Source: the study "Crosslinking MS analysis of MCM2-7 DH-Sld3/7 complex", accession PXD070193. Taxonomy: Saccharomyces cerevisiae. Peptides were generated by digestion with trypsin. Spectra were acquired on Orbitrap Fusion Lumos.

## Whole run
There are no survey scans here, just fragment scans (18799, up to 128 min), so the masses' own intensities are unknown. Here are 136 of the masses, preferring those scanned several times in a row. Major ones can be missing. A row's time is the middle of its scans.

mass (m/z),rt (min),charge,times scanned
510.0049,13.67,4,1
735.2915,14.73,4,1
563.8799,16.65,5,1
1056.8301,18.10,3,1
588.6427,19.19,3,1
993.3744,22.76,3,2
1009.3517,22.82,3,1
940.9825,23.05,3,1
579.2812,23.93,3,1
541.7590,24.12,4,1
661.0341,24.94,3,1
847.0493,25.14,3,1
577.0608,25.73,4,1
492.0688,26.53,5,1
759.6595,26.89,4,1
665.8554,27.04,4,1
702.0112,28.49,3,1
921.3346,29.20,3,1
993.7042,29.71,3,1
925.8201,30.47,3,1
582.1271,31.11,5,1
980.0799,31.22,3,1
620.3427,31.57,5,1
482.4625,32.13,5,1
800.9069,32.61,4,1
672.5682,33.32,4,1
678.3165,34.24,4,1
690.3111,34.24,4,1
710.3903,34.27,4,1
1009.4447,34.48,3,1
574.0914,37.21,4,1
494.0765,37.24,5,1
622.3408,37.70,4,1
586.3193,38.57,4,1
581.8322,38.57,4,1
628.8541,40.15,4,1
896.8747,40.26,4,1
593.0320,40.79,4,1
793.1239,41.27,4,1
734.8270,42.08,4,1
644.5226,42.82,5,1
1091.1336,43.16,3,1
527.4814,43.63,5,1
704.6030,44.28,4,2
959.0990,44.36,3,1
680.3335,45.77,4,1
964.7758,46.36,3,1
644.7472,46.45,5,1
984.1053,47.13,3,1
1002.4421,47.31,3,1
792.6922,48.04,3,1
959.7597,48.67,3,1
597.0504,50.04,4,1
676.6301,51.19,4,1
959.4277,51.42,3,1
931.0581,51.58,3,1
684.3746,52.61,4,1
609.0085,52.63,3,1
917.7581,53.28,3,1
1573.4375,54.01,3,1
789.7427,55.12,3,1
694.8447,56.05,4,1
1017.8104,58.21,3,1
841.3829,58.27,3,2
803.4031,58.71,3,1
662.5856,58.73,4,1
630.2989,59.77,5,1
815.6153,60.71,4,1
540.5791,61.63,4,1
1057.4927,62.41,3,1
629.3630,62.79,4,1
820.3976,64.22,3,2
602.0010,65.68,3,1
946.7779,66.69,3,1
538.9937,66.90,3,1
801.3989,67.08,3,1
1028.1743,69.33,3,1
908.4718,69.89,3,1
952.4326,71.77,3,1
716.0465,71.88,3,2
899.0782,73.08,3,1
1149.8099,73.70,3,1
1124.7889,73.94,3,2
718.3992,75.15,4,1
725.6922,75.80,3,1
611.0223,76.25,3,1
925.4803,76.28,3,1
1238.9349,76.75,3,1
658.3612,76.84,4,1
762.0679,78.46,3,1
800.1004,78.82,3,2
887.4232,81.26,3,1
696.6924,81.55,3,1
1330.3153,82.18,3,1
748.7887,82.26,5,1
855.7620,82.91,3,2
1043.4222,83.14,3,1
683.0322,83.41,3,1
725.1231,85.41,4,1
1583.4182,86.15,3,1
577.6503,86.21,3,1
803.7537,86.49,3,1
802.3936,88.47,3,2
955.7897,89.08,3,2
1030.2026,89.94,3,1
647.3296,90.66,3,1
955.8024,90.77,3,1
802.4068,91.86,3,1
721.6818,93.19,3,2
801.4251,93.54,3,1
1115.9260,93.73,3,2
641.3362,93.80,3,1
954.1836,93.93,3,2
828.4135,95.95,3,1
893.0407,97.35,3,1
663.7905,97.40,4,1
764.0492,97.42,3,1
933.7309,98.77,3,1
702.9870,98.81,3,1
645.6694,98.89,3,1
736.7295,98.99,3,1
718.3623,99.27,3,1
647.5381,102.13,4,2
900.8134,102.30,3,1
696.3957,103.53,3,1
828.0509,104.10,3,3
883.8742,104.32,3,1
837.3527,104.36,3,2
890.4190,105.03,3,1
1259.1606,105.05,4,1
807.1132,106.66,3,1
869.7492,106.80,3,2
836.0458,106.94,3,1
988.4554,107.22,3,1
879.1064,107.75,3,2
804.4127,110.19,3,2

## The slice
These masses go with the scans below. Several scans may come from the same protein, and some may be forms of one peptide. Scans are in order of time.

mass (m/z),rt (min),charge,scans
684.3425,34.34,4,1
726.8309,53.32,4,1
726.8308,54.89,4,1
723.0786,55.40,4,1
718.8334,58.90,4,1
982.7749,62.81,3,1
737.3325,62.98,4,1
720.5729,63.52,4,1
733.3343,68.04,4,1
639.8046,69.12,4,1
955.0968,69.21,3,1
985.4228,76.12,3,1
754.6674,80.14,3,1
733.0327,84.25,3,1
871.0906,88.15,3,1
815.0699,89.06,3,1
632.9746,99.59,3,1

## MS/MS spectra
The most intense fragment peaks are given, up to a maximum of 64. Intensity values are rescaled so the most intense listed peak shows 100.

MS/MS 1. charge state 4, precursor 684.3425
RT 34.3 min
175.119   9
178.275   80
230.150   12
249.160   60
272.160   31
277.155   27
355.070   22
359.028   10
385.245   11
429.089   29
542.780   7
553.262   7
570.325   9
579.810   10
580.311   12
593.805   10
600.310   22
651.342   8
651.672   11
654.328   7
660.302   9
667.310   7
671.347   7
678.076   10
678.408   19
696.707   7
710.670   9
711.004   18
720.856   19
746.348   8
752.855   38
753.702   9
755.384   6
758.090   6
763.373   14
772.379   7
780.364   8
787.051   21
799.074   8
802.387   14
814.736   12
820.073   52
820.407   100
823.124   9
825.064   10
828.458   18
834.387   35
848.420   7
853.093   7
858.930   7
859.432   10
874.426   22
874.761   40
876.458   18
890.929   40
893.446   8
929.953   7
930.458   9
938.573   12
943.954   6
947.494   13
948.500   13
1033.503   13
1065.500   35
Suggested sequence: IYVTKPM[+15.9949]VNESDGVTHALYPQEAR, 99%
From: DNA-directed RNA polymerase II subunit RPB2 (RPB2, P08518)
Identified fragments: 175.119 -> y1 +R | 600.310 -> y5 | 763.373 -> y6 +Y | 876.458 -> y7 +L | 947.494 -> y8 +A | 542.780 -> y9^2+ +H | 671.347 -> y12^2+ +GVT | 772.379 -> y14^2+ +SD | 1065.500 -> y19^2+ | 710.670 -> y19^3+ | 787.051 -> y21^3+ +TK | 820.073 -> y22^3+ +V | 874.426 -> y23^3+ +Y | 277.155 -> b2 +IY | 929.953 -> b17^2+ | 746.348 -> y6-NH3 | 859.432 -> y7-NH3 | 1033.503 -> y19-CH4SO^2+ | 249.160 -> a2 | 711.004 -> y19^3+ iso1 | 820.407 -> y22^3+ iso1 | 874.761 -> y23^3+ iso1 | 930.458 -> b17^2+ iso1 | 948.500 -> y8 iso1

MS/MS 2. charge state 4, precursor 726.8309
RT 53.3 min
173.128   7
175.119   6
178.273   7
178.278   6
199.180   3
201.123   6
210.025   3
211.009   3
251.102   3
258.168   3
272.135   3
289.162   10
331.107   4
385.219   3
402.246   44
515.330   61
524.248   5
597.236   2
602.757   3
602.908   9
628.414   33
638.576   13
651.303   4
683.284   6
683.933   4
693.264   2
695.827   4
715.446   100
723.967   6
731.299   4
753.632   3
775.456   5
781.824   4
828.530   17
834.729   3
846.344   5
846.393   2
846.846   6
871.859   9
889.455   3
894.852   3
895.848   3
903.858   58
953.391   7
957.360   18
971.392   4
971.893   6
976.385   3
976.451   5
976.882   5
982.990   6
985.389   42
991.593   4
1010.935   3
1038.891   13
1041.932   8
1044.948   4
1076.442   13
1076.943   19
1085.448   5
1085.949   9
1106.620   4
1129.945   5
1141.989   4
Suggested sequence: C[+57.0215]C[+57.0215]TKPESERM[+15.9949]P[+15.9949]C[+57.0215]TEDYLSLILNR, 20%; C[+57.0215]C[+57.0215]TKP[+15.9949]ESERM[+15.9949]PC[+57.0215]TEDYLSLILNR, 15%
The doubt is over which residue is modified.
From: Albumin (ALB, P02769, Bos taurus), a common contaminant, if the peptide is right
Identified fragments for the leading candidate: 175.119 -> y1 +R | 289.162 -> y2 +N | 402.246 -> y3 +L | 515.330 -> y4 +I | 258.168 -> y4^2+ | 628.414 -> y5 +L | 715.446 -> y6 +S | 828.530 -> y7 +L | 991.593 -> y8 +Y | 1106.620 -> y9 +D | 957.360 -> b15^2+ | 638.576 -> b15^3+ | 1038.891 -> b16^2+ +Y | 272.135 -> y2-NH3 | 385.219 -> y3-NH3 | 1129.945 -> b18-H2O^2+ | 173.128 -> int LS-CO | 201.123 -> int LS

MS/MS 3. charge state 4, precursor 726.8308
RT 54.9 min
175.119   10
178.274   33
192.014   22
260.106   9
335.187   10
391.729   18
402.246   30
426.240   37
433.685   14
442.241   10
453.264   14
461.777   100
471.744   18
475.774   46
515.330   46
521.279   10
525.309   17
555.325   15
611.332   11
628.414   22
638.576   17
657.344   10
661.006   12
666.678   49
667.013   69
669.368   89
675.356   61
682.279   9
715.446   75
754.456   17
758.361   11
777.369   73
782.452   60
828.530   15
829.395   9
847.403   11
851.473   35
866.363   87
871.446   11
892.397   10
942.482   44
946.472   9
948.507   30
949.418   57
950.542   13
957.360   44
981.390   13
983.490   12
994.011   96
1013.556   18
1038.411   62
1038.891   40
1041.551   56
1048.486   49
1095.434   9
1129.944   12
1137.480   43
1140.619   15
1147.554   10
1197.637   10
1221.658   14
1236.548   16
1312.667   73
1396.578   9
Suggested sequence: C[+57.0215]C[+57.0215]TKPESERM[+15.9949]P[+15.9949]C[+57.0215]TEDYLSLILNR, 20%; C[+57.0215]C[+57.0215]TKP[+15.9949]ESERM[+15.9949]PC[+57.0215]TEDYLSLILNR, 15%
The doubt is over which residue is modified.
From: Albumin (ALB, P02769, Bos taurus), a common contaminant, if the peptide is right
Identified fragments for the leading candidate: 175.119 -> y1 +R | 402.246 -> y3 +LN | 515.330 -> y4 +I | 628.414 -> y5 +L | 715.446 -> y6 +S | 828.530 -> y7 +L | 957.360 -> b15^2+ | 638.576 -> b15^3+ | 1038.891 -> b16^2+ +Y | 1095.434 -> b17^2+ +L | 1129.944 -> b18-H2O^2+

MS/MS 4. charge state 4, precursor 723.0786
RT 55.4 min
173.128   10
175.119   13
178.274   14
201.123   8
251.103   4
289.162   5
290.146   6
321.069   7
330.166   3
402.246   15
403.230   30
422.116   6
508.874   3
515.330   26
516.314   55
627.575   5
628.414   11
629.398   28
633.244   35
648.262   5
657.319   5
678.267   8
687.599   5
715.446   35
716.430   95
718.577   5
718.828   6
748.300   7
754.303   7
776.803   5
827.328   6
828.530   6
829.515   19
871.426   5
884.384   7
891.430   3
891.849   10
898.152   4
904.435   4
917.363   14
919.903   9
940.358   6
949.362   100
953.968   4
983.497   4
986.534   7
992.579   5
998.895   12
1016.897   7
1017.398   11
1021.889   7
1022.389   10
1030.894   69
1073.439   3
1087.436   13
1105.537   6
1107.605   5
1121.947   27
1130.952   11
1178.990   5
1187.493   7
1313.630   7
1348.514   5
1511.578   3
Suggested sequence: C[+57.0215]C[+57.0215]TKPESERM[+15.9949]PC[+57.0215]TEDYLSLILN[+0.9840]R, 90%
From: Albumin (ALB, P02769, Bos taurus), a common contaminant
Identified fragments: 175.119 -> y1 +R | 290.146 -> y2 +N[+0.9840] | 403.230 -> y3 +L | 516.314 -> y4 +I | 629.398 -> y5 +L | 716.430 -> y6 +S | 829.515 -> y7 +L | 992.579 -> y8 +Y | 1107.605 -> y9 +D | 321.069 -> b2 +C[+57.0215]C[+57.0215] | 422.116 -> b3 +T | 648.262 -> b10^2+ | 776.803 -> b12^2+ +PC[+57.0215] | 827.328 -> b13^2+ +T | 891.849 -> b14^2+ +E | 949.362 -> b15^2+ +D | 633.244 -> b15^3+ | 1030.894 -> b16^2+ +Y | 687.599 -> b16^3+ | 1087.436 -> b17^2+ +L | 1130.952 -> b18^2+ +S | 754.303 -> b18^3+ | 1187.493 -> b19^2+ +L | 940.358 -> b15-H2O^2+ | 1021.889 -> b16-H2O^2+ | 1022.389 -> b16-NH3^2+ | 1121.947 -> b18-H2O^2+ | 1178.990 -> b19-NH3^2+ | 718.577 -> p-H2O^4+ | 718.828 -> p-NH3^4+ | 173.128 -> int LS-CO | 201.123 -> int LS

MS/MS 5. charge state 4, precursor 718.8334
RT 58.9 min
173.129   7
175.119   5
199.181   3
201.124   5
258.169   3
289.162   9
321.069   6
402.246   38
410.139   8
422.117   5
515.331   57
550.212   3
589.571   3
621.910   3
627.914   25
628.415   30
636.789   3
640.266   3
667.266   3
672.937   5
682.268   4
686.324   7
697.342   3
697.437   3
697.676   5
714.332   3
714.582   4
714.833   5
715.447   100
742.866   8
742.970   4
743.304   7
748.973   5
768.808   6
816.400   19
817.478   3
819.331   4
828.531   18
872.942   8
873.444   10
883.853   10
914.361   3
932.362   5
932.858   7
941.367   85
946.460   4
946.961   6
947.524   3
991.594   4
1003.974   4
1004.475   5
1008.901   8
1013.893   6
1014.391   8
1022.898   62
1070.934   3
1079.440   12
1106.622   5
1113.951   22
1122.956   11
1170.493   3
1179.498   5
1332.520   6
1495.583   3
Against scan 4, this peptide measures about 16.98 Da lighter. Recurring here: scan 4's b2, b3 and y1.
Suggested sequence: C[+57.0215]C[+57.0215]TKPESERMPC[+57.0215]TEDYLSLILNR, 99%
From: Albumin (ALB, P02769, Bos taurus), a common contaminant
Identified fragments: 175.119 -> y1 +R | 289.162 -> y2 +N | 402.246 -> y3 +L | 515.331 -> y4 +I | 258.169 -> y4^2+ | 628.415 -> y5 +L | 715.447 -> y6 +S | 828.531 -> y7 +L | 991.594 -> y8 +Y | 1106.622 -> y9 +D | 321.069 -> b2 +C[+57.0215]C[+57.0215] | 422.117 -> b3 +T | 550.212 -> b4 +K | 640.266 -> b10^2+ | 768.808 -> b12^2+ +PC[+57.0215] | 819.331 -> b13^2+ +T | 883.853 -> b14^2+ +E | 589.571 -> b14^3+ | 941.367 -> b15^2+ +D | 627.914 -> b15^3+ | 1022.898 -> b16^2+ +Y | 682.268 -> b16^3+ | 1079.440 -> b17^2+ +L | 1122.956 -> b18^2+ +S | 748.973 -> b18^3+ | 1179.498 -> b19^2+ +L | 697.437 -> y6-H2O | 932.362 -> b15-H2O^2+ | 932.858 -> b15-NH3^2+ | 1013.893 -> b16-H2O^2+ | 1014.391 -> b16-NH3^2+ | 1070.934 -> b17-NH3^2+ | 1113.951 -> b18-H2O^2+ | 1170.493 -> b19-H2O^2+ | 714.332 -> p-H2O^4+ | 714.582 -> p-NH3^4+ | 173.129 -> int LS-CO | 201.124 -> int LS | 714.833 -> p-NH3^4+ iso1

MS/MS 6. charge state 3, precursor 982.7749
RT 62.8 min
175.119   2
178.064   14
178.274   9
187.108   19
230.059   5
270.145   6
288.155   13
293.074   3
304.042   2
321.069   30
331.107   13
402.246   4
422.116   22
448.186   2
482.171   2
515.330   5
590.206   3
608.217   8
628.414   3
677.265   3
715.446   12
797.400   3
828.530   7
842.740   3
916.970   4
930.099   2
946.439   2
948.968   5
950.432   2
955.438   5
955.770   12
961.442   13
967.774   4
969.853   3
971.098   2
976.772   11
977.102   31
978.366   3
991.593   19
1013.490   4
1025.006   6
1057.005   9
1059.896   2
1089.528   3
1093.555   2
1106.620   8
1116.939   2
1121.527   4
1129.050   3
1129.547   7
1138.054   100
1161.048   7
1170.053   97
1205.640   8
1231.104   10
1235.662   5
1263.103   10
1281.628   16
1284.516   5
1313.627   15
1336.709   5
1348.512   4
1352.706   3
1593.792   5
Against scan 4, this peptide measures about 57.02 Da heavier. The peaks in common include that scan's b2, b3 and y1.
Suggested sequence: C[+57.0215]C[+57.0215]TK[+58.0055]PESERM[+15.9949]PC[+57.0215]TEDYLSLILNR, 75%
From: Albumin (ALB, P02769, Bos taurus), a common contaminant, if the peptide is right
Identified fragments: 175.119 -> y1 +R | 402.246 -> y3 +LN | 515.330 -> y4 +I | 628.414 -> y5 +L | 715.446 -> y6 +S | 828.530 -> y7 +L | 991.593 -> y8 +Y | 1106.620 -> y9 +D | 1235.662 -> y10 +E | 1336.709 -> y11 +T | 1593.792 -> y13 +PC[+57.0215] | 797.400 -> y13^2+ | 948.968 -> y15^2+ +RM[+15.9949] | 1013.490 -> y16^2+ +E | 1057.005 -> y17^2+ +S | 1121.527 -> y18^2+ +E | 1170.053 -> y19^2+ +P | 1263.103 -> y20^2+ +K[+58.0055] | 1313.627 -> y21^2+ +T | 321.069 -> b2 +C[+57.0215]C[+57.0215] | 422.116 -> b3 +T | 608.217 -> b4 +K[+58.0055] | 677.265 -> b10^2+ | 978.366 -> b15^2+ | 1059.896 -> b16^2+ +Y | 916.970 -> y15-CH4SO^2+ | 1025.006 -> y17-CH4SO^2+ | 1089.528 -> y18-CH4SO^2+ | 1138.054 -> y19-CH4SO^2+ | 1161.048 -> y19-H2O^2+ | 1231.104 -> y20-CH4SO^2+ | 1281.628 -> y21-CH4SO^2+ | 590.206 -> b4-H2O | 969.853 -> b15-NH3^2+ | 293.074 -> a2 | 961.442 -> p-CH4SO^3+ | 976.772 -> p-H2O^3+ | 977.102 -> p-NH3^3+ | 270.145 -> int TK[+58.0055]-H2O | 288.155 -> int TK[+58.0055] | 448.186 -> int C[+57.0215]TK[+58.0055]

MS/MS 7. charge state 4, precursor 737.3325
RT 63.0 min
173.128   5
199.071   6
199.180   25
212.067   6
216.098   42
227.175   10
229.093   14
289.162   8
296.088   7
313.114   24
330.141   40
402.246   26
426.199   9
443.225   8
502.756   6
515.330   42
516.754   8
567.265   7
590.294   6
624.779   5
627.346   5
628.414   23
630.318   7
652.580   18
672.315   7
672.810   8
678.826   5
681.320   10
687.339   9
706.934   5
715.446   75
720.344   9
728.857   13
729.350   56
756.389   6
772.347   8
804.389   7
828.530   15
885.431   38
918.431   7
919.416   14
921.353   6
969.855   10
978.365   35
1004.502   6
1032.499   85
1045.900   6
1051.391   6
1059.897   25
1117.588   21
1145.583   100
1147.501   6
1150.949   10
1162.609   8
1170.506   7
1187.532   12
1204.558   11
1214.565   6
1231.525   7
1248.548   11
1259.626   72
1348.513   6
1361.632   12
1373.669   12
Suggested sequence: C[+57.0215]C[+57.0215]TK[+58.0055]PESERM[+15.9949]PC[+57.0215]TEDYLSLILNR, 30%
From: Albumin (ALB, P02769, Bos taurus), a common contaminant, if the peptide is right
Identified fragments: 289.162 -> y2 +NR | 402.246 -> y3 +L | 515.330 -> y4 +I | 628.414 -> y5 +L | 715.446 -> y6 +S | 828.530 -> y7 +L | 921.353 -> b7 | 978.365 -> b15^2+ | 652.580 -> b15^3+ | 1059.897 -> b16^2+ +Y | 706.934 -> b16^3+ | 969.855 -> b15-NH3^2+ | 1051.391 -> b16-NH3^2+ | 1150.949 -> b18-H2O^2+

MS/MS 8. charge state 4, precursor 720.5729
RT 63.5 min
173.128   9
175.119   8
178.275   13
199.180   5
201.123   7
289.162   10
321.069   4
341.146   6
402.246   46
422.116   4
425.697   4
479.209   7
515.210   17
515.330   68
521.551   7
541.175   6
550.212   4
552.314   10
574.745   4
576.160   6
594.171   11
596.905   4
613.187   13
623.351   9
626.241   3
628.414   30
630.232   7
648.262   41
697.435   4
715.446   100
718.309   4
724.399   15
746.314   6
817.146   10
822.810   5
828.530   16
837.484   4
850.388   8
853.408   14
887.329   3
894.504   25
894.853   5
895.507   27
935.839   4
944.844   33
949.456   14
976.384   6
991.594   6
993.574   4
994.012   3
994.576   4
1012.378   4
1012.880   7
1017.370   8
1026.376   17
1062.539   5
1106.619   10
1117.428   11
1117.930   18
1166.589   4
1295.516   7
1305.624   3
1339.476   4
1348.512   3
Compared with scan 5, the neutral mass is about 6.96 Da heavier. Shared peaks include that scan's y2, y3, y4, y5, y6, y7, y8 and y9. Moved by the same mass, divided by the ion's charge: scan 5's b13^2+ to 822.810, b14^2+ to 887.329, b15^2+ to 944.844, b15^3+ to 630.232, b16^2+ to 1026.376.
Suggested sequence: C[+57.0215]C[+57.0215]TKPESERM[+15.9949]PC[+47.9847]TEDYLSLILNR, 85%
From: Albumin (ALB, P02769, Bos taurus), a common contaminant
Identified fragments: 175.119 -> y1 +R | 289.162 -> y2 +N | 402.246 -> y3 +L | 515.330 -> y4 +I | 628.414 -> y5 +L | 715.446 -> y6 +S | 828.530 -> y7 +L | 991.594 -> y8 +Y | 1106.619 -> y9 +D | 321.069 -> b2 +C[+57.0215]C[+57.0215] | 422.116 -> b3 +T | 550.212 -> b4 +K | 574.745 -> b9^2+ | 1295.516 -> b10 +M[+15.9949] | 648.262 -> b10^2+ | 822.810 -> b13^2+ +PC[+47.9847]T | 887.329 -> b14^2+ +E | 944.844 -> b15^2+ +D | 630.232 -> b15^3+ | 1026.376 -> b16^2+ +Y | 697.435 -> y6-H2O | 935.839 -> b15-H2O^2+ | 1017.370 -> b16-H2O^2+ | 1117.428 -> b18-H2O^2+ | 1117.930 -> b18-NH3^2+ | 173.128 -> int LS-CO | 201.123 -> int LS | 594.171 -> int PC[+47.9847]TED | 746.314 -> int PESERM[+15.9949]

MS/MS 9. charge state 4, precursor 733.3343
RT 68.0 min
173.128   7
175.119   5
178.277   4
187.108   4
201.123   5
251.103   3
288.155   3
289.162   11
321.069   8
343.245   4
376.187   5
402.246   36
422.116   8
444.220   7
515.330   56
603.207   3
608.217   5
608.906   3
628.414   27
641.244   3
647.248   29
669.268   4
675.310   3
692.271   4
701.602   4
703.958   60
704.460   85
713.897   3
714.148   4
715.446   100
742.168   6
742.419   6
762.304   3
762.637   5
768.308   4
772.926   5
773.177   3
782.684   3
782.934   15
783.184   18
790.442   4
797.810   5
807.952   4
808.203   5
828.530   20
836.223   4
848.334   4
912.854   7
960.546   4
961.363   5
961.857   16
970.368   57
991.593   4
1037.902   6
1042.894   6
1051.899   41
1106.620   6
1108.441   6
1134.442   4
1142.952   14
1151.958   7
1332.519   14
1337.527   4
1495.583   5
Against scan 5, the neutral mass is about 58.00 Da heavier. The peaks in common include that scan's y2, y3, y4, y5, y6, y7, y8 and y9. Shifted by that mass, divided by the ion's charge: scan 5's b4 to 608.217, b10^2+ to 669.268, b12^2+ to 797.810, b13^2+ to 848.334, b14^2+ to 912.854.
Suggested sequence: C[+57.0215]C[+57.0215]TK[+58.0055]PESERMPC[+57.0215]TEDYLSLILNR, 75%
From: Albumin (ALB, P02769, Bos taurus), a common contaminant, if the peptide is right
Identified fragments: 175.119 -> y1 +R | 289.162 -> y2 +N | 402.246 -> y3 +L | 515.330 -> y4 +I | 628.414 -> y5 +L | 715.446 -> y6 +S | 828.530 -> y7 +L | 991.593 -> y8 +Y | 1106.620 -> y9 +D | 321.069 -> b2 +C[+57.0215]C[+57.0215] | 422.116 -> b3 +T | 608.217 -> b4 +K[+58.0055] | 1337.527 -> b10 | 669.268 -> b10^2+ | 797.810 -> b12^2+ +PC[+57.0215] | 848.334 -> b13^2+ +T | 912.854 -> b14^2+ +E | 608.906 -> b14^3+ | 970.368 -> b15^2+ +D | 647.248 -> b15^3+ | 1051.899 -> b16^2+ +Y | 701.602 -> b16^3+ | 1108.441 -> b17^2+ +L | 1151.958 -> b18^2+ +S | 768.308 -> b18^3+ | 961.363 -> b15-H2O^2+ | 961.857 -> b15-NH3^2+ | 1042.894 -> b16-H2O^2+ | 1142.952 -> b18-H2O^2+ | 173.128 -> int LS-CO | 201.123 -> int LS | 288.155 -> int TK[+58.0055] | 603.207 -> int PC[+57.0215]TED

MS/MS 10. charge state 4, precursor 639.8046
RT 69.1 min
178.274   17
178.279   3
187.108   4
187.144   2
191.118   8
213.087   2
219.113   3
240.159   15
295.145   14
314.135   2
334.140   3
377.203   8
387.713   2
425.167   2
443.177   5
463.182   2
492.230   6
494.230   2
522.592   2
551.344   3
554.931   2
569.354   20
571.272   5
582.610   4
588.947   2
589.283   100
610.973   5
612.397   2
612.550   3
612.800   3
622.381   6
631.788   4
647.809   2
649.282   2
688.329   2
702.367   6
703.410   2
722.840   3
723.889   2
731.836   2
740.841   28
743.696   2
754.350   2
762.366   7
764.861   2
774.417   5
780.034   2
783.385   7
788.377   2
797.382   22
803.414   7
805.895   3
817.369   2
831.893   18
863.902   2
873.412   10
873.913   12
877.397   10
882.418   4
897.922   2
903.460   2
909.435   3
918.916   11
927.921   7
Suggested sequence: AFDEK[+58.0055]LFTFHADIC[+57.0215]TLPDTEK, 75%
From: Albumin (ALB, P02769, Bos taurus), a common contaminant, if the peptide is right
Identified fragments: 377.203 -> y3 +TEK | 492.230 -> y4 +D | 589.283 -> y5 +P | 295.145 -> y5^2+ | 702.367 -> y6 +L | 803.414 -> y7 +T | 897.922 -> y15^2+ | 780.034 -> y19^3+ | 219.113 -> b2 +AF | 334.140 -> b3 +D | 463.182 -> b4 +E | 649.282 -> b5 +K[+58.0055] | 762.366 -> b6 +L | 909.435 -> b7 +F | 647.809 -> b10^2+ +TFH | 740.841 -> b12^2+ +AD | 494.230 -> b12^3+ | 797.382 -> b13^2+ +I | 877.397 -> b14^2+ +C[+57.0215] | 927.921 -> b15^2+ +T | 571.272 -> y5-H2O | 764.861 -> y13-H2O^2+ | 731.836 -> b12-H2O^2+ | 788.377 -> b13-H2O^2+ | 918.916 -> b15-H2O^2+ | 191.118 -> a2 | 213.087 -> int PD | 314.135 -> int PDT | 443.177 -> int PDTE

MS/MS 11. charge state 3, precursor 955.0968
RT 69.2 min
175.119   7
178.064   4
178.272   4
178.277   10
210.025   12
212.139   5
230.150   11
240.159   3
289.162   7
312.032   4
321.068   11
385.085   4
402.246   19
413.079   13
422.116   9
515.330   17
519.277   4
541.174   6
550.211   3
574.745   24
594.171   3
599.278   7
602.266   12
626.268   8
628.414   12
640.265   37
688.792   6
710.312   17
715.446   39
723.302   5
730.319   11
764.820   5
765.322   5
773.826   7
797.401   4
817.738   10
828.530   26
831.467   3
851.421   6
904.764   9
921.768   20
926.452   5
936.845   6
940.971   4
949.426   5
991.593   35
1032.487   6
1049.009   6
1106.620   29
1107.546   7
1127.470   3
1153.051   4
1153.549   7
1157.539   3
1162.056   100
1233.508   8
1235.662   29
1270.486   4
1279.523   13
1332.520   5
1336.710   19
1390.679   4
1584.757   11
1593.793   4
Relative to scan 5, this peptide measures about 9.04 Da lighter. Shared peaks include scan 5's y2, y3, y4, y5, y6, y7, y8 and y9. Moved by the same mass, divided by the ion's charge: that scan's b15^2+ to 936.845.
Suggested sequence: C[+57.0215]C[+57.0215]TKPESERMPC[+47.9847]TEDYLSLILNR, 90%
From: Albumin (ALB, P02769, Bos taurus), a common contaminant
Identified fragments: 175.119 -> y1 +R | 289.162 -> y2 +N | 402.246 -> y3 +L | 515.330 -> y4 +I | 628.414 -> y5 +L | 715.446 -> y6 +S | 828.530 -> y7 +L | 991.593 -> y8 +Y | 1106.620 -> y9 +D | 1235.662 -> y10 +E | 1336.710 -> y11 +T | 1584.757 -> y13 +PC[+47.9847] | 1157.539 -> y19^2+ | 321.068 -> b2 +C[+57.0215]C[+57.0215] | 422.116 -> b3 +T | 550.211 -> b4 +K | 574.745 -> b9^2+ | 1279.523 -> b10 +M | 640.265 -> b10^2+ | 688.792 -> b11^2+ +P | 936.845 -> b15^2+ | 949.426 -> p-NH3^3+ | 212.139 -> int TK-H2O | 230.150 -> int TK | 594.171 -> int PC[+47.9847]TED | 599.278 -> int PESER | 730.319 -> int PESERM

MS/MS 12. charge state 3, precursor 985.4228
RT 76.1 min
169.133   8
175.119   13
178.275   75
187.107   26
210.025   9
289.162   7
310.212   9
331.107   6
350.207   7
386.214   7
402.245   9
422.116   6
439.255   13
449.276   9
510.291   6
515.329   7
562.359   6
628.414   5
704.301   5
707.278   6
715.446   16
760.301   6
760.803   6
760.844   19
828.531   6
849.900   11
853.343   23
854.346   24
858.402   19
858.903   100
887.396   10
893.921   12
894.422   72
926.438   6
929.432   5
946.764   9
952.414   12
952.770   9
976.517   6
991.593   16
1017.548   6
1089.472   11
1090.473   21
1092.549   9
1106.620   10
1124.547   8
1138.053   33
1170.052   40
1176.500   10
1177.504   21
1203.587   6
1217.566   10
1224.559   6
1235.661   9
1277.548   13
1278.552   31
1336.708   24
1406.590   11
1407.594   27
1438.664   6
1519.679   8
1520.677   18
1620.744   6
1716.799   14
Suggested sequence: C[+57.0215]C[+57.0215]TKPES[+79.9663]ERMPC[+57.0215]TEDYLSLILNR via the M+2 peak, 85%
From: Albumin (ALB, P02769, Bos taurus), a common contaminant
Identified fragments: 175.119 -> y1 +R | 289.162 -> y2 +N | 402.245 -> y3 +L | 515.329 -> y4 +I | 628.414 -> y5 +L | 715.446 -> y6 +S | 828.531 -> y7 +L | 991.593 -> y8 +Y | 1106.620 -> y9 +D | 1235.661 -> y10 +E | 1336.708 -> y11 +T | 422.116 -> b3 +C[+57.0215]C[+57.0215]T

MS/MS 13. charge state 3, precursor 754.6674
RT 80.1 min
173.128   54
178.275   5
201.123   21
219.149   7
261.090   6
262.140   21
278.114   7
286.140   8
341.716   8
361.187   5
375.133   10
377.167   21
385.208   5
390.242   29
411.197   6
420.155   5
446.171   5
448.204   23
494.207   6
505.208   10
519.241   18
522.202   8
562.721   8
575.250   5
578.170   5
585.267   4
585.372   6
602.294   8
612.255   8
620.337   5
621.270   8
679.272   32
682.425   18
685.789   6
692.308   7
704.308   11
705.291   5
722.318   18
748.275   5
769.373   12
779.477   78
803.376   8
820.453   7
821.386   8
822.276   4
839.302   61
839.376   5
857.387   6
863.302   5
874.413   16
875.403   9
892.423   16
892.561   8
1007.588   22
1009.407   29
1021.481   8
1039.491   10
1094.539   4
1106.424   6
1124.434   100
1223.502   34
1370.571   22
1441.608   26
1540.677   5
Suggested sequence: TVMENFVAFVDK[+42.0106]C[+57.0215]C[+57.0215]AADDK, 90%
From: Albumin (ALB, P02769, Bos taurus), a common contaminant
Identified fragments: 262.140 -> y2 +DK | 377.167 -> y3 +D | 448.204 -> y4 +A | 519.241 -> y5 +A | 679.272 -> y6 +C[+57.0215] | 839.302 -> y7 +C[+57.0215] | 420.155 -> y7^2+ | 1009.407 -> y8 +K[+42.0106] | 505.208 -> y8^2+ | 1124.434 -> y9 +D | 562.721 -> y9^2+ | 1223.502 -> y10 +V | 612.255 -> y10^2+ | 1370.571 -> y11 +F | 685.789 -> y11^2+ | 1441.608 -> y12 +A | 1540.677 -> y13 +V | 201.123 -> b2 +TV | 575.250 -> b5 +MEN | 722.318 -> b6 +F | 821.386 -> b7 +V | 892.423 -> b8 +A | 1039.491 -> b9 +F | 822.276 -> y7-NH3 | 1106.424 -> y9-H2O | 704.308 -> b6-H2O | 705.291 -> b6-NH3 | 803.376 -> b7-H2O | 874.413 -> b8-H2O | 875.403 -> b8-NH3 | 1021.481 -> b9-H2O | 173.128 -> a2 | 261.090 -> int ME | 286.140 -> int DK[+42.0106] | 361.187 -> int NFV | 375.133 -> int MEN | 385.208 -> int VDK[+42.0106] | 446.171 -> int DK[+42.0106]C[+57.0215] | 522.202 -> int MENF

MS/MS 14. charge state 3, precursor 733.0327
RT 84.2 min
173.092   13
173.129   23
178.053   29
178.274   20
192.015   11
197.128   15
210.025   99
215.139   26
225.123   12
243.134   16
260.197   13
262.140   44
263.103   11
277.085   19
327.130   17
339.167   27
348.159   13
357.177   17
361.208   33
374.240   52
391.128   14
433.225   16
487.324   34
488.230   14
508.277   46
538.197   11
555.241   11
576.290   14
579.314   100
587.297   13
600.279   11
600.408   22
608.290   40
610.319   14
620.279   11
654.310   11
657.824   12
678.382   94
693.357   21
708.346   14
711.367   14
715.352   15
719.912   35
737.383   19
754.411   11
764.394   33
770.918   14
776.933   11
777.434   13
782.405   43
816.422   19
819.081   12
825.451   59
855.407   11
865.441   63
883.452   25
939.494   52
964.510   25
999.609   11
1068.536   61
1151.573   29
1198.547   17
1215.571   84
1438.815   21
Suggested sequence: no peptide assigned

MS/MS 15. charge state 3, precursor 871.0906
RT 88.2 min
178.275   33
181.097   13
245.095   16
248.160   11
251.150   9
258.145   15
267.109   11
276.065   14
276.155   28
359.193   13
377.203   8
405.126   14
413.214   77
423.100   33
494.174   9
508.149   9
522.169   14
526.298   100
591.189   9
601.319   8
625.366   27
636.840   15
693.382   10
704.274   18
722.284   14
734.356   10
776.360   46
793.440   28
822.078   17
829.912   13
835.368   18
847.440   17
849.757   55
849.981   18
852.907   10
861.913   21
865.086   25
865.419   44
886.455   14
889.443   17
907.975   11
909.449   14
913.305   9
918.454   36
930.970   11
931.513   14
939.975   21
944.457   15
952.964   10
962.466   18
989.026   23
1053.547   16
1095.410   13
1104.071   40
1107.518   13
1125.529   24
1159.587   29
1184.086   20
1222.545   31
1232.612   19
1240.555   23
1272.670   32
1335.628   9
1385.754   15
Suggested sequence: M[+15.9949]PC[+57.0215]TEDYLSLILNRLC[+47.9847]VLHEK, 90%
From: Albumin (ALB, P02769, Bos taurus), a common contaminant
Identified fragments: 276.155 -> y2 +EK | 413.214 -> y3 +H | 526.298 -> y4 +L | 625.366 -> y5 +V | 776.360 -> y6 +C[+47.9847] | 889.443 -> y7 +L | 1159.587 -> y9 +NR | 1272.670 -> y10 +L | 636.840 -> y10^2+ | 1385.754 -> y11 +I | 693.382 -> y11^2+ | 793.440 -> y13^2+ +SL | 849.981 -> y14^2+ +L | 931.513 -> y15^2+ +Y | 989.026 -> y16^2+ +D | 1053.547 -> y17^2+ +E | 1104.071 -> y18^2+ +T | 1184.086 -> y19^2+ +C[+57.0215] | 1232.612 -> y20^2+ +P | 822.078 -> y20^3+ | 245.095 -> b2 +M[+15.9949]P | 405.126 -> b3 +C[+57.0215] | 913.305 -> b7 | 861.913 -> b14^2+ | 918.454 -> b15^2+ +L | 258.145 -> y2-H2O | 181.097 -> b2-CH4SO | 1095.410 -> b9-H2O | 852.907 -> b14-H2O^2+ | 909.449 -> b15-H2O^2+ | 849.757 -> p-CH4SO^3+ | 865.086 -> p-H2O^3+ | 865.419 -> p-NH3^3+ | 251.150 -> int LH | 267.109 -> int HE

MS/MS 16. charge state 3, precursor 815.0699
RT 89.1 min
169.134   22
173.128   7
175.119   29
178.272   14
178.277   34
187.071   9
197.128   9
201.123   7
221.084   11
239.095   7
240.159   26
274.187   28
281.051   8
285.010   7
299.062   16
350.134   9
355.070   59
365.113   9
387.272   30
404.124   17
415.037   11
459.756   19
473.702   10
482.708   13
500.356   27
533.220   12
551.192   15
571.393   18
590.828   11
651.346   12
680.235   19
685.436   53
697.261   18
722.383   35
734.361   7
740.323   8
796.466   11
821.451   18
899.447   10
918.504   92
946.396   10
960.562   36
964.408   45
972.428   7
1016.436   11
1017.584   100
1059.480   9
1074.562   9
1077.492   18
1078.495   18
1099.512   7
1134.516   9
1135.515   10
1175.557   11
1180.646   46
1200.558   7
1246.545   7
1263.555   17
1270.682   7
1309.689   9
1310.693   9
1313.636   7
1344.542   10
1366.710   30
Suggested sequence: NC[+57.0215]DQFEK[+42.0106]LGEYGFQNALIVR, 80%; [+42.0106]-NC[+57.0215]DQFEKLGEYGFQNALIVR, 10%
The doubt is over which residue is modified.
From: Albumin (ALB, P02769, Bos taurus), a common contaminant
Identified fragments for the leading candidate: 175.119 -> y1 +R | 274.187 -> y2 +V | 387.272 -> y3 +I | 500.356 -> y4 +L | 571.393 -> y5 +A | 685.436 -> y6 +N | 960.562 -> y8 +FQ | 1017.584 -> y9 +G | 1180.646 -> y10 +Y | 590.828 -> y10^2+ | 1309.689 -> y11 +E | 1366.710 -> y12 +G | 796.466 -> y7-NH3 | 350.134 -> int GEY | 404.124 -> int C[+57.0215]DQ | 551.192 -> int C[+57.0215]DQF | 1310.693 -> y11 iso1

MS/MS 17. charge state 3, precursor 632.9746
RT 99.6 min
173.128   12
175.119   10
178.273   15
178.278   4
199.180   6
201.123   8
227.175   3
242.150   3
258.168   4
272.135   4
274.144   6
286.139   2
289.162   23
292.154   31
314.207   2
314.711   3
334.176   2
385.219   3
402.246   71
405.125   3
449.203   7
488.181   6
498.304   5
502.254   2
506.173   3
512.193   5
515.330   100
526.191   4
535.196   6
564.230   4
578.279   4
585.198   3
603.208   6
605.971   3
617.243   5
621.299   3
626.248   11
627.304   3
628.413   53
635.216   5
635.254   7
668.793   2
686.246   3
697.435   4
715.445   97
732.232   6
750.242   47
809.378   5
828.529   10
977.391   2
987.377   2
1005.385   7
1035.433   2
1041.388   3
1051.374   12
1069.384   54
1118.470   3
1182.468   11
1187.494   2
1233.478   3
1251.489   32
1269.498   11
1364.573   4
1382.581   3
Compared with scan 5, this peptide measures about 975.40 Da lighter. The peaks in common include that scan's y1, y2, y3, y4, y4^2+, y5, y6 and y7.
Suggested sequence: RM[+15.9949]PC[+57.0215]TEDYLSLILNR, 85%; RMP[+15.9949]C[+57.0215]TEDYLSLILNR, 5%
The doubt is over which residue is modified.
From: Albumin (ALB, P02769, Bos taurus), a common contaminant
Identified fragments for the leading candidate: 175.119 -> y1 +R | 289.162 -> y2 +N | 402.246 -> y3 +L | 515.330 -> y4 +I | 258.168 -> y4^2+ | 628.413 -> y5 +L | 314.711 -> y5^2+ | 715.445 -> y6 +S | 828.529 -> y7 +L | 272.135 -> y2-NH3 | 385.219 -> y3-NH3 | 498.304 -> y4-NH3 | 697.435 -> y6-H2O | 627.304 -> p-NH3^3+ | 173.128 -> int LS-CO | 199.180 -> int LI-CO | 201.123 -> int LS | 227.175 -> int LI | 314.207 -> int LSL | 405.125 -> int M[+15.9949]PC[+57.0215] | 488.181 -> int PC[+57.0215]TE | 506.173 -> int M[+15.9949]PC[+57.0215]T | 603.208 -> int PC[+57.0215]TED

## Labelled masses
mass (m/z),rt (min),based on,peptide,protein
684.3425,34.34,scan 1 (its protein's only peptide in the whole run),IYVTKPM[+15.9949]VNESDGVTHALYPQEAR,RPB2 (rests on one peptide)
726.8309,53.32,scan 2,C[+57.0215]C[+57.0215]TKPESERM[+15.9949]P[+15.9949]C[+57.0215]TEDYLSLILNR (only a guess),"ALB of Bos taurus, a contaminant, if the peptide is right"
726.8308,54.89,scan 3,C[+57.0215]C[+57.0215]TKPESERM[+15.9949]P[+15.9949]C[+57.0215]TEDYLSLILNR (only a guess),"ALB of Bos taurus, a contaminant, if the peptide is right"
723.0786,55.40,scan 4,C[+57.0215]C[+57.0215]TKPESERM[+15.9949]PC[+57.0215]TEDYLSLILN[+0.9840]R,"ALB of Bos taurus, a contaminant"
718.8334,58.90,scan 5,C[+57.0215]C[+57.0215]TKPESERMPC[+57.0215]TEDYLSLILNR,"ALB of Bos taurus, a contaminant"
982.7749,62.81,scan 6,C[+57.0215]C[+57.0215]TK[+58.0055]PESERM[+15.9949]PC[+57.0215]TEDYLSLILNR (uncertain),"ALB of Bos taurus, a contaminant, if the peptide is right"
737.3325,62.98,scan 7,C[+57.0215]C[+57.0215]TK[+58.0055]PESERM[+15.9949]PC[+57.0215]TEDYLSLILNR (only a guess),"ALB of Bos taurus, a contaminant, if the peptide is right"
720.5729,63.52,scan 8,C[+57.0215]C[+57.0215]TKPESERM[+15.9949]PC[+47.9847]TEDYLSLILNR,"ALB of Bos taurus, a contaminant"
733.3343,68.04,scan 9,C[+57.0215]C[+57.0215]TK[+58.0055]PESERMPC[+57.0215]TEDYLSLILNR (uncertain),"ALB of Bos taurus, a contaminant, if the peptide is right"
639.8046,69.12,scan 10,AFDEK[+58.0055]LFTFHADIC[+57.0215]TLPDTEK (uncertain),"ALB of Bos taurus, a contaminant, if the peptide is right"
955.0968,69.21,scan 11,C[+57.0215]C[+57.0215]TKPESERMPC[+47.9847]TEDYLSLILNR,"ALB of Bos taurus, a contaminant"
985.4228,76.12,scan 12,C[+57.0215]C[+57.0215]TKPES[+79.9663]ERMPC[+57.0215]TEDYLSLILNR via the M+2 peak,"ALB of Bos taurus, a contaminant"
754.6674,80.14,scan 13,TVMENFVAFVDK[+42.0106]C[+57.0215]C[+57.0215]AADDK,"ALB of Bos taurus, a contaminant"
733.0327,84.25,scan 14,unlabelled,-
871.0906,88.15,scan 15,M[+15.9949]PC[+57.0215]TEDYLSLILNRLC[+47.9847]VLHEK,"ALB of Bos taurus, a contaminant"
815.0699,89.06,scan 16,NC[+57.0215]DQFEK[+42.0106]LGEYGFQNALIVR (site uncertain),"ALB of Bos taurus, a contaminant"
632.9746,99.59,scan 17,RM[+15.9949]PC[+57.0215]TEDYLSLILNR (site uncertain),"ALB of Bos taurus, a contaminant"

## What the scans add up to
- Scans 4, 5, 8, 11, 12, 13, 15, 16 and 17: 5 peptides of Albumin (ALB, P02769, Bos taurus), a common contaminant. These scans cover residues 414-433, 460-489 and 569-587 of its 607 residues. Scans 2, 3, 6, 7, 9 and 10 may belong here too.